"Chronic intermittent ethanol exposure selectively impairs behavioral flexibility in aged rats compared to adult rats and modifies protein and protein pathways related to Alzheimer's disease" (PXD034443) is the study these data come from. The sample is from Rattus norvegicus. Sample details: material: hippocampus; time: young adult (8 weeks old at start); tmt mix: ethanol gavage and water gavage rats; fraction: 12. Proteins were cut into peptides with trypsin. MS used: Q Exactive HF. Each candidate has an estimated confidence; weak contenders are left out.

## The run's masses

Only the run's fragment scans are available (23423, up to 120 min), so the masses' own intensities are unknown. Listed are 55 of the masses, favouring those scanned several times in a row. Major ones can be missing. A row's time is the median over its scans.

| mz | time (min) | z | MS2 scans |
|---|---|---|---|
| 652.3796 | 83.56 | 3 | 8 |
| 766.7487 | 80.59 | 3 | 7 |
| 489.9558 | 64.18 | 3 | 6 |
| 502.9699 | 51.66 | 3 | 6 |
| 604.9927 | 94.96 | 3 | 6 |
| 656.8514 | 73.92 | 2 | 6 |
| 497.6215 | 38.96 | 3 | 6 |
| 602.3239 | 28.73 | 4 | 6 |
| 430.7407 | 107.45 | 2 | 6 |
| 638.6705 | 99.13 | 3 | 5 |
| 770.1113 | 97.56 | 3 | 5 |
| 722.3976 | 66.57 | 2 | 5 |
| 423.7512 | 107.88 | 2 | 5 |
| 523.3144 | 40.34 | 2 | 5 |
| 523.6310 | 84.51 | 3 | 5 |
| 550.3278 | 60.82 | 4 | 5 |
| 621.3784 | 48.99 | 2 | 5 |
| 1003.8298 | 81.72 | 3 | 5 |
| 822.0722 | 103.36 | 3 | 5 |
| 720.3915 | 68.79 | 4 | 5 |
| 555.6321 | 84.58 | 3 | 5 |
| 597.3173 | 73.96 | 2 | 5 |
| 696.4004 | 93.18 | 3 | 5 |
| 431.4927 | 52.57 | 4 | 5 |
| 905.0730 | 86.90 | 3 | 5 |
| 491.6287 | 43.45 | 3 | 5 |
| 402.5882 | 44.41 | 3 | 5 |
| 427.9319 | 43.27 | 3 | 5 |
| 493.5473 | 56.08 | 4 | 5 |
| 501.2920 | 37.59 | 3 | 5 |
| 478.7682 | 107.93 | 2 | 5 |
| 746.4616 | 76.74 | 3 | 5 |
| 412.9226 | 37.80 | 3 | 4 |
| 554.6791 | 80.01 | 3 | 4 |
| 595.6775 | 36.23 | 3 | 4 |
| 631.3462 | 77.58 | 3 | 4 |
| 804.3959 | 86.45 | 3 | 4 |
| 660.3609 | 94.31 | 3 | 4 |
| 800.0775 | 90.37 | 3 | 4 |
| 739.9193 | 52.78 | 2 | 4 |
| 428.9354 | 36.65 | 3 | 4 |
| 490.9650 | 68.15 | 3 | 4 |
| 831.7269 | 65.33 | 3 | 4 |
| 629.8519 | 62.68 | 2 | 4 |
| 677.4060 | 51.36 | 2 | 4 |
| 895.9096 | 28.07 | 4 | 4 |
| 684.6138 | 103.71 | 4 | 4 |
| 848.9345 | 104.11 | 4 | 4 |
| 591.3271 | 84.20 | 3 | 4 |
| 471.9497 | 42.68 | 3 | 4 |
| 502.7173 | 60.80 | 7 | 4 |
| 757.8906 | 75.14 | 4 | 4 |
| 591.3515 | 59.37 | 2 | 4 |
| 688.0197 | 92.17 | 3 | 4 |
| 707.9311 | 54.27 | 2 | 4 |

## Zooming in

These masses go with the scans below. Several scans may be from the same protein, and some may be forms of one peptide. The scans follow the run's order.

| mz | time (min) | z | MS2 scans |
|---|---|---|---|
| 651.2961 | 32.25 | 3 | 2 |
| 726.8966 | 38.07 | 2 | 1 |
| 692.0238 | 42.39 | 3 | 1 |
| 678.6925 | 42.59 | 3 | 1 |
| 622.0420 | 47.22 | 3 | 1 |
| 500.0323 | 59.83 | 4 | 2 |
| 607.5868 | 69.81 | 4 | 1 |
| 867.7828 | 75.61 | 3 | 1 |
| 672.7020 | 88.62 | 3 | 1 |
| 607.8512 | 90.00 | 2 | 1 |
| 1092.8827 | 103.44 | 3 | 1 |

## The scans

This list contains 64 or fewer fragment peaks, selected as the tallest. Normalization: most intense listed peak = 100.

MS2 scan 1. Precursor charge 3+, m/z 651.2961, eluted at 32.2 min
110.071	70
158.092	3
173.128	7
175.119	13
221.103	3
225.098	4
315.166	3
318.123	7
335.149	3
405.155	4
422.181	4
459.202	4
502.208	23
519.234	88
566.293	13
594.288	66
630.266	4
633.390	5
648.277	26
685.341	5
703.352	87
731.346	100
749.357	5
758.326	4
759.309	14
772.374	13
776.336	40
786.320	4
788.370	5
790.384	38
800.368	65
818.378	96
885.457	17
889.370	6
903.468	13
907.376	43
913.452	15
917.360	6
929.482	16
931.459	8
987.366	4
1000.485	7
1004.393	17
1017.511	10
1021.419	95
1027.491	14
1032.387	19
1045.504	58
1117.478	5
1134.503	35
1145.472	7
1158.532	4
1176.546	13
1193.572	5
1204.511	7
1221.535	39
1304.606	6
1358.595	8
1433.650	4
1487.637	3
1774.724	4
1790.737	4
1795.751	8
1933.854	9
Leading candidate: [TMTpro]-C[Carbamidomethyl]EHSINMQEPSC[Carbamidomethyl]R 99%
From: Transmembrane protein with EGF-like and two follistatin-like domains 2 (Tmeff2, A0A8I6GGQ4)
Ion assignments: y1 (175.119), y2 (335.149), y3 (422.181), y4 (519.234), y5 (648.277), y6 (776.336), y7 (907.376), y8 (1021.419), y9 (1134.503), y10 (1221.535), y11 (1358.595), y12 (1487.637), b2 (594.288), b3 (731.346), b4 (818.378), b5 (931.459), b6 (1045.504), b7 (1176.546), b8 (1304.606), b9 (1433.650), y1-NH3 (158.092), y2-NH3 (318.123), y3-NH3 (405.155), y4-NH3 (502.208), y5-H2O (630.266), y6-H2O (758.326), y6-NH3 (759.309), y8-NH3 (1004.393), y9-NH3 (1117.478), y10-NH3 (1204.511), b4-H2O (800.368), b5-H2O (913.452), b6-H2O (1027.491), b7-H2O (1158.532), a2 (566.293), a3 (703.352), a4 (790.384), a5 (903.468), a6 (1017.511), int(HS) (225.098), int(SIN) (315.166), immonium H (110.071)

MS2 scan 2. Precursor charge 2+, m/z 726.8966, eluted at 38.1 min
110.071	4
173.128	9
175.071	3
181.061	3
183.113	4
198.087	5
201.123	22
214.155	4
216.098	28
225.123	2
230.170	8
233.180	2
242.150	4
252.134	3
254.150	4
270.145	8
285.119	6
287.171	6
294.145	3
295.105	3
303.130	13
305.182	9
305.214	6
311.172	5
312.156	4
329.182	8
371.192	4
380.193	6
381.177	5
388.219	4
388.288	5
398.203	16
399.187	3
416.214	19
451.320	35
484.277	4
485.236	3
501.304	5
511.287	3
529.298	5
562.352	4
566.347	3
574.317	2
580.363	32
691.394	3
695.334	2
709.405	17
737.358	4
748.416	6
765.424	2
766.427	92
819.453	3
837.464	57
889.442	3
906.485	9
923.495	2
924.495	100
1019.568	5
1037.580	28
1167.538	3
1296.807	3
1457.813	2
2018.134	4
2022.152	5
Leading candidate: LSSQLSAGEEK[TMTpro] 98%
From: Protein LYRIC (Mtdh, Q9Z1W6)
Ion assignments: y1 (451.320), y2 (580.363), y3 (709.405), y4 (766.427), y5 (837.464), y6 (924.495), y7 (1037.580), b2 (201.123), b4 (416.214), b5 (529.298), y2-H2O (562.352), y3-H2O (691.394), y4-H2O (748.416), y5-H2O (819.453), y6-H2O (906.485), y7-H2O (1019.568), y8-H2O²⁺ (574.317), b2-H2O (183.113), b3-H2O (270.145), b4-H2O (398.203), b4-NH3 (399.187), b5-H2O (511.287), a2 (173.128), a4 (388.219), a5 (501.304), int(SS) (175.071), int(SQ-H2O) (198.087), int(QL-CO) (214.155), int(SQ) (216.098), int(QL) (242.150), int(SSQ-H2O) (285.119), int(SSQ) (303.130), int(SQL-H2O) (311.172), int(SQL) (329.182), tag ion (305.214)

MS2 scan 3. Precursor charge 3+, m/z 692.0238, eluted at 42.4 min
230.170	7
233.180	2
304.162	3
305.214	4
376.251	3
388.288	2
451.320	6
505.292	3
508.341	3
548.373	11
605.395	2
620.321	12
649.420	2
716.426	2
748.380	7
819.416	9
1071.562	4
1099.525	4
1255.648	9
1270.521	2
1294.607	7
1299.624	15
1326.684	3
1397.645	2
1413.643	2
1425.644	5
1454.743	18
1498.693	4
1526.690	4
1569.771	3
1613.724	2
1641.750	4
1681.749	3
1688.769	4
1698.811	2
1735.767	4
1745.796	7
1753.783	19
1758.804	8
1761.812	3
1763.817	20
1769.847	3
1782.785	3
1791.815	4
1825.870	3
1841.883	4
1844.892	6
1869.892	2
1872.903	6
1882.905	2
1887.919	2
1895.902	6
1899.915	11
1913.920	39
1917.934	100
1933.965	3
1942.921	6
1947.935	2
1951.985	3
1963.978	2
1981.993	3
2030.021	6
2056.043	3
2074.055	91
Leading candidate: [TMTpro]-AEDGAAPSPSSETPK[TMTpro] plus a sodium ion in place of a proton (+21.982 Da), site not determined 90%
From: Myristoylated alanine-rich C-kinase substrate (Marcks, P30009)
Ion assignments: y1 (451.320), y2 (548.373), y3 (649.420), y7 (1071.562), y9 (1255.648), y10 (1326.684), y12 (1454.743), y13 (1569.771), y14 (1698.811), b1 (376.251), b2 (505.292), b3 (620.321), b5 (748.380), b6 (819.416), b12 (1425.644), b13 (1526.690), a12 (1397.645), a13 (1498.693), parent (2074.055), tag ion (305.214)

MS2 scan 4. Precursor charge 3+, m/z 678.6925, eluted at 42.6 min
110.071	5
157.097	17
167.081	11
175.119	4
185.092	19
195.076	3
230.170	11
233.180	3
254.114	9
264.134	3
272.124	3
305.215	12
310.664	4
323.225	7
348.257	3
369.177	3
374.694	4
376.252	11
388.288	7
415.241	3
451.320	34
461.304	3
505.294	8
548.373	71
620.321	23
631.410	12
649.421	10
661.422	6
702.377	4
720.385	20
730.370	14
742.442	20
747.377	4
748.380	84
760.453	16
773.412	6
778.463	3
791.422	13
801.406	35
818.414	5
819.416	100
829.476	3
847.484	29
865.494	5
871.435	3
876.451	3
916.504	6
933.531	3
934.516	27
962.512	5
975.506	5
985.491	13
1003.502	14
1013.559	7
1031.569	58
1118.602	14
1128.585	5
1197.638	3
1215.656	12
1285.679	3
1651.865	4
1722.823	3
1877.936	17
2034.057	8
Leading candidate: [TMTpro]-AEDGAAPSPSSE[Dehydrated]TPK[TMTpro] 35%; or [TMTpro]-AEDGAAPSPSS[Dehydrated]ETPK[TMTpro] 35%; or [TMTpro]-AEDGAAPSPS[Dehydrated]SETPK[TMTpro] 15%; or [TMTpro]-AEDGAAPSPSSET[Dehydrated]PK[TMTpro] 5%
The doubt is over which residue is modified.
From: Myristoylated alanine-rich C-kinase substrate (Marcks, P30009)
Ion assignments (best match): y1 (451.320), y2 (548.373), y3 (649.421), y4 (760.453), y5 (847.484), y6 (934.516), y7 (1031.569), y8 (1118.602), y9 (1215.656), b1 (376.252), b2 (505.294), b3 (620.321), b5 (748.380), b6 (819.416), b8 (1003.502), y3-H2O (631.410), y4-H2O (742.442), y5-H2O (829.476), y5-H2O²⁺ (415.241), y6-H2O (916.504), y7-H2O (1013.559), y9-H2O (1197.638), b5-H2O (730.370), b6-H2O (801.406), b8-H2O (985.491), a1 (348.257), a5 (720.385), a6 (791.422), a8 (975.506), parent (2034.057), int(PS-CO) (157.097), int(PS-H2O) (167.081), int(PS) (185.092), int(SPS-H2O) (254.114), int(SPS) (272.124), int(PSPS) (369.177), tag ion (305.215)

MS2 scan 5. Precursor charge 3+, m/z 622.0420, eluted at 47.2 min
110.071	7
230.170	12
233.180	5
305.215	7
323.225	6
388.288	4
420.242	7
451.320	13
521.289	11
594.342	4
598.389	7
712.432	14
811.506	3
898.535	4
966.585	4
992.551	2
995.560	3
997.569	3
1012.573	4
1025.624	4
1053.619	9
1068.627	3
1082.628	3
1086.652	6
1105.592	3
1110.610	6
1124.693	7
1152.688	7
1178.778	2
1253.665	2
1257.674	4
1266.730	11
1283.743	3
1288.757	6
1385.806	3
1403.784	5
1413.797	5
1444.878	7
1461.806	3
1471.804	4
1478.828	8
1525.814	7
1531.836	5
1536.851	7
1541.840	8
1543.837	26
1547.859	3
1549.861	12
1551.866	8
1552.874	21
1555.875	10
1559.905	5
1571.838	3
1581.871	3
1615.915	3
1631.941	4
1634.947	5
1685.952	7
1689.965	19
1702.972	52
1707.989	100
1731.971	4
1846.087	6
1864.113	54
Leading candidate: [TMTpro]-DK[TMTpro]NSVNFK[TMTpro] 99%
From: X-ray repair cross-complementing protein 6 (G22p1, Q8VIB1)
Ion assignments: y1 (451.320), y2 (598.389), y3 (712.432), y4 (811.506), y5 (898.535), y6 (1012.573), y7 (1444.878), b1 (420.242), b3 (966.585), b4 (1053.619), b5 (1152.688), b6 (1266.730), b7 (1413.797), a4 (1025.624), a5 (1124.693), a7 (1385.806), parent (1864.113), tag ion (305.215)

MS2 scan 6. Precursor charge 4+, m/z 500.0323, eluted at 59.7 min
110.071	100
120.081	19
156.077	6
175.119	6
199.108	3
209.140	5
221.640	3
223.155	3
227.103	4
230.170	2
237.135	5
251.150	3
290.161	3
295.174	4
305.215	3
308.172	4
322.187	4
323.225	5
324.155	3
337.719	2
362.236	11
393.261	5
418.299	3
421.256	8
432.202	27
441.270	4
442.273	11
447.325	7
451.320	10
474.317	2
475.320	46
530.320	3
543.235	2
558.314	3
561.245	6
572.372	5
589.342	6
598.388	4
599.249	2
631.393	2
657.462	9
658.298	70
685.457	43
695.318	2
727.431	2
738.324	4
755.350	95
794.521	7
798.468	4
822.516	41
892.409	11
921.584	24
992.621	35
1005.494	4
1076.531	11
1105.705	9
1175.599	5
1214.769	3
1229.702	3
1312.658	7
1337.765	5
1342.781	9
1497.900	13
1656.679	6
Leading candidate: [TMTpro]-GLPLHVALHPPEPC[Carbamidomethyl]R 99%
From: Transmembrane protein 132A (Tmem132a, Q80WF4)
Ion assignments: y1 (175.119), y3 (432.202), y4 (561.245), y5 (658.298), y6 (755.350), y7 (892.409), y8 (1005.494), y9 (1076.531), y10 (1175.599), y11 (1312.658), b1 (362.236), b2 (475.320), b3 (572.372), b4 (685.457), b5 (822.516), b6 (921.584), b7 (992.621), b8 (1105.705), y4-H2O (543.235), y6-NH3 (738.324), a2 (447.325), a4 (657.462), a5 (794.521), int(PE-CO) (199.108), int(HV-CO) (209.140), int(LH-CO) (223.155), int(PE) (227.103), int(HV) (237.135), int(LH) (251.150), int(HVA) (308.172), int(ALH) (322.187), int(PPE) (324.155), int(LHVA) (421.256), int(PLHVAL) (631.393), immonium H (110.071), tag ion (305.215)

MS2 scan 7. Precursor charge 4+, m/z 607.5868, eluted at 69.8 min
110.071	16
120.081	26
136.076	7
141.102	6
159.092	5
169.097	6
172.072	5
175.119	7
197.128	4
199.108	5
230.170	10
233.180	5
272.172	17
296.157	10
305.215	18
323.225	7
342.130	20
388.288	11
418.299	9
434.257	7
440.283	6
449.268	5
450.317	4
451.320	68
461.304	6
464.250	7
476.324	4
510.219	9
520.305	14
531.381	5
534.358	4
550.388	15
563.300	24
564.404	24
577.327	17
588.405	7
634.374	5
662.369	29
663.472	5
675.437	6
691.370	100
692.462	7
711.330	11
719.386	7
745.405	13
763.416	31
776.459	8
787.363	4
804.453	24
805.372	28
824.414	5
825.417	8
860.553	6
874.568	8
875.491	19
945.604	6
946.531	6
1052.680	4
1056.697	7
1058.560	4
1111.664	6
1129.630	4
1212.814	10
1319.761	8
Leading candidate: [TMTpro]-EEVTPPTPAPEDPAQLK[TMTpro] 99%
From: Protein LYRIC (Mtdh, Q9Z1W6)
Ion assignments: y1 (451.320), y2 (564.404), y3 (692.462), y5 (860.553), b1 (434.257), b2 (563.300), b3 (662.369), b4 (763.416), b7 (1058.560), y3-NH3 (675.437), b4-H2O (745.405), a3 (634.374), int(PED) (342.130), int(PPTPA) (464.250), int(PAPED) (510.219), tag ion (305.215)

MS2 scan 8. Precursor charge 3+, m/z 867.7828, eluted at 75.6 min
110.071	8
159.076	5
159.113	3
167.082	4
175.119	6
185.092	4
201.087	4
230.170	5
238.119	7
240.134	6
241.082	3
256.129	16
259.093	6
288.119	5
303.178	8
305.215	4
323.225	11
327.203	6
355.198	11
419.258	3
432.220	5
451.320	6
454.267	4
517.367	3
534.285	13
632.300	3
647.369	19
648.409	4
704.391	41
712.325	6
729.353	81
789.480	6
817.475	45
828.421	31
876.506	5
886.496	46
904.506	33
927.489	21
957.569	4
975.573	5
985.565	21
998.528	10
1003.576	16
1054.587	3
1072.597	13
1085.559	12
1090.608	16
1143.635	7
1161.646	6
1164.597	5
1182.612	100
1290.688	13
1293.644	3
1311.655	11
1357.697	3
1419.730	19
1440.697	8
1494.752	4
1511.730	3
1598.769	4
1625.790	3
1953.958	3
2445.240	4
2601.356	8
Leading candidate: [TMTpro]-NDLGLSVSAEEPSAVVPAEEQR 99%
From: Transmembrane protein 132A (Tmem132a, Q80WF4)
Ion assignments: y1 (175.119), y2 (303.178), y3 (432.220), y5 (632.300), y6 (729.353), y7 (828.421), y8 (927.489), y9 (998.528), y10 (1085.559), y11 (1182.612), y12 (1311.655), y13 (1440.697), y14 (1511.730), y15 (1598.769), b1 (419.258), b2 (534.285), b3 (647.369), b4 (704.391), b5 (817.475), b6 (904.506), b7 (1003.576), b8 (1090.608), b9 (1161.646), b10 (1290.688), b11 (1419.730), y6-NH3 (712.325), y11-H2O (1164.597), y12-H2O (1293.644), b6-H2O (886.496), b7-H2O (985.565), b8-H2O (1072.597), b9-H2O (1143.635), a5 (789.480), a6 (876.506), int(SA) (159.076), int(PS-H2O) (167.082), int(PS) (185.092), int(AE) (201.087), int(PSA-H2O) (238.119), int(EE-H2O) (241.082), int(PSA) (256.129), int(EE) (259.093), int(SAE) (288.119), int(PSAV) (355.198), int(PSAVV) (454.267), tag ion (305.215)

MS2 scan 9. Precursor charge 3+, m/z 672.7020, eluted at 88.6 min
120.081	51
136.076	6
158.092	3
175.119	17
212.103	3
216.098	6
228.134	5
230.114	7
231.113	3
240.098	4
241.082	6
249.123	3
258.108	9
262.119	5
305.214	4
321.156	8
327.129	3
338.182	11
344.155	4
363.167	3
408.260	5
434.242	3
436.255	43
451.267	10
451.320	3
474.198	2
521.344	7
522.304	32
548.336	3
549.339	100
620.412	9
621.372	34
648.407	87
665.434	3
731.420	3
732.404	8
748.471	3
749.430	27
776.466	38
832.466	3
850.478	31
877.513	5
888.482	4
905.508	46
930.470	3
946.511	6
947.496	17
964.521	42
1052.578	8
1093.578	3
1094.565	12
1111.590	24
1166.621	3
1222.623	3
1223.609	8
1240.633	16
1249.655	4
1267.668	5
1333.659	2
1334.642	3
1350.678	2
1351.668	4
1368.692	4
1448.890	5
Leading candidate: [TMTpro]-MLVQEFNTQVALYR 99%
From: Regulator of G-protein signaling 7-binding protein (Rgs7bp, Q5FVH8)
Ion assignments: y1 (175.119), y2 (338.182), y3 (451.267), y4 (522.304), y5 (621.372), y6 (749.430), y7 (850.478), y8 (964.521), y9 (1111.590), y10 (1240.633), y11 (1368.692), b1 (436.255), b2 (549.339), b3 (648.407), b4 (776.466), b5 (905.508), b6 (1052.578), b7 (1166.621), b8 (1267.668), y1-NH3 (158.092), y2-NH3 (321.156), y3-NH3 (434.242), y6-NH3 (732.404), y7-H2O (832.466), y8-H2O (946.511), y8-NH3 (947.496), y9-H2O (1093.578), y9-NH3 (1094.565), y10-H2O (1222.623), y10-NH3 (1223.609), y11-H2O (1350.678), y11-NH3 (1351.668), b5-NH3 (888.482), b8-H2O (1249.655), a1 (408.260), a2 (521.344), a3 (620.412), a4 (748.471), a5 (877.513), int(TQ-H2O) (212.103), int(NT) (216.098), int(VQ) (228.134), int(TQ) (230.114), int(QE-H2O) (240.098), int(QE) (258.108), int(FN) (262.119), int(NTQ) (344.155), int(FNT) (363.167), immonium F (120.081), immonium Y (136.076), tag ion (305.214)

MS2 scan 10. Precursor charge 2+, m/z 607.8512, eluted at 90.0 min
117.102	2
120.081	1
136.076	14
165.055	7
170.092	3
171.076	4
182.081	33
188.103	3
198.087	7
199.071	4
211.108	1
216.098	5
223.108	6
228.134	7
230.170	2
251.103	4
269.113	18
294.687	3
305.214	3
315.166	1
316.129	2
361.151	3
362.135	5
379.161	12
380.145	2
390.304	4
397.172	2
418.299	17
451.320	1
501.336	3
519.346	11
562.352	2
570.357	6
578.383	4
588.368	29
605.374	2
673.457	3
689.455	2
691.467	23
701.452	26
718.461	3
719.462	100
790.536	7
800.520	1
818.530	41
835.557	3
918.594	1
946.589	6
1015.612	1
Leading candidate: [TMTpro]-LTSLVQSY 99%
From: Regulator of G-protein signaling 7 (Rgs7, A0A8I5YBW3)
Ion assignments: y1 (182.081), y2 (269.113), y3 (397.172), b1 (418.299), b2 (519.346), b4 (719.462), b5 (818.530), b6 (946.589), y2-H2O (251.103), y3-H2O (379.161), y3-NH3 (380.145), b2-H2O (501.336), b3-H2O (588.368), b4-H2O (701.452), b5-H2O (800.520), b7-H2O (1015.612), a1 (390.304), a3 (578.383), a4 (691.467), a5 (790.536), a6 (918.594), int(QS-CO) (188.103), int(QS-H2O) (198.087), int(QS) (216.098), int(VQ) (228.134), int(VQS) (315.166), immonium Y (136.076), tag ion (305.214)

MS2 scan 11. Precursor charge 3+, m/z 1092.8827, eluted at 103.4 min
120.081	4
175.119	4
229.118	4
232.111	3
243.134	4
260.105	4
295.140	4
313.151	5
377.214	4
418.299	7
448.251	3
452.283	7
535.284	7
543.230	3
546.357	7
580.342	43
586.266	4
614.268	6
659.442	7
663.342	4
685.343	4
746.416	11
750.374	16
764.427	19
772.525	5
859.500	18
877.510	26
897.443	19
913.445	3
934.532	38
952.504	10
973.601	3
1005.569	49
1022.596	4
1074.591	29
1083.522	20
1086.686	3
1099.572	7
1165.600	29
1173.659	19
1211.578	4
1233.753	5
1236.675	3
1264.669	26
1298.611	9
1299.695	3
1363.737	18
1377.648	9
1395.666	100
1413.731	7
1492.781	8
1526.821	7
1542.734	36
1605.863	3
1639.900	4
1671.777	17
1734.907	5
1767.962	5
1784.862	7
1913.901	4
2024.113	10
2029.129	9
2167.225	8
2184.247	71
Leading candidate: [TMTpro]-FQPSLGAC[Carbamidomethyl]VVELEFPSQWFSQSATTR 99%
From: Transmembrane protein 132A (Tmem132a, Q80WF4) (or a close relative)
Ion assignments: y1 (175.119), y3 (377.214), y4 (448.251), y5 (535.284), y6 (663.342), y7 (750.374), y8 (897.443), y9 (1083.522), y10 (1211.578), y11 (1298.611), y12 (1395.666), y13 (1542.734), y14 (1671.777), y15 (1784.862), y16 (1913.901), b1 (452.283), b2 (580.342), b4 (764.427), b5 (877.510), b6 (934.532), b7 (1005.569), b8 (1165.600), b9 (1264.669), b10 (1363.737), b11 (1492.781), b12 (1605.863), b13 (1734.907), y12-H2O (1377.648), b4-H2O (746.416), b5-H2O (859.500), a9 (1236.675), int(VE) (229.118), int(C[Carbamidomethyl]V-CO) (232.111), int(EL) (243.134), int(C[Carbamidomethyl]V) (260.105), int(QPS-H2O) (295.140), int(QPS) (313.151), int(PSLGAC[Carbamidomethyl]) (586.266), immonium F (120.081)

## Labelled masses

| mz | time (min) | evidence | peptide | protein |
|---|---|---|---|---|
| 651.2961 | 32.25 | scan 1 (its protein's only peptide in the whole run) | [TMTpro]-C[Carbamidomethyl]EHSINMQEPSC[Carbamidomethyl]R | Tmeff2 (rests on one peptide) |
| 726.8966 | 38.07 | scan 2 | LSSQLSAGEEK[TMTpro] | Mtdh |
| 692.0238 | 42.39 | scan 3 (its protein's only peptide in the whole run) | [TMTpro]-AEDGAAPSPSSETPK[TMTpro] with a sodium ion in place of a proton (+21.982 Da); the site is not settled | Marcks (rests on one peptide) |
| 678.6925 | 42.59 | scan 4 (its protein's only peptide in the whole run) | [TMTpro]-AEDGAAPSPSSE[Dehydrated]TPK[TMTpro] (site uncertain) | Marcks (rests on one peptide) |
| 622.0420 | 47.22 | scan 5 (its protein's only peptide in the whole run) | [TMTpro]-DK[TMTpro]NSVNFK[TMTpro] | G22p1 (rests on one peptide) |
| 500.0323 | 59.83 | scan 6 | [TMTpro]-GLPLHVALHPPEPC[Carbamidomethyl]R | Tmem132a |
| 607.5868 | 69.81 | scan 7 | [TMTpro]-EEVTPPTPAPEDPAQLK[TMTpro] | Mtdh |
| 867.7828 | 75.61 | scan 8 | [TMTpro]-NDLGLSVSAEEPSAVVPAEEQR | Tmem132a |
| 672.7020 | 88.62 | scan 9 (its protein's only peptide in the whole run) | [TMTpro]-MLVQEFNTQVALYR | Rgs7bp (rests on one peptide) |
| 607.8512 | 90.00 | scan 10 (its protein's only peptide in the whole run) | [TMTpro]-LTSLVQSY | Rgs7 (rests on one peptide) |
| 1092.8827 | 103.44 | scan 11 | [TMTpro]-FQPSLGAC[Carbamidomethyl]VVELEFPSQWFSQSATTR | Tmem132a (or a close relative) |

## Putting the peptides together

- Scans 2 and 7: 2 peptides of Protein LYRIC (Mtdh, Q9Z1W6). These scans cover residues 90-106 and 292-302 of its 581 residues.
- Scans 6, 8 and 11: 3 peptides of Transmembrane protein 132A (Tmem132a, Q80WF4). These scans cover residues 173-198, 695-716 and 730-744 of its 1021 residues. 1 of the peptides could also come from a close relative.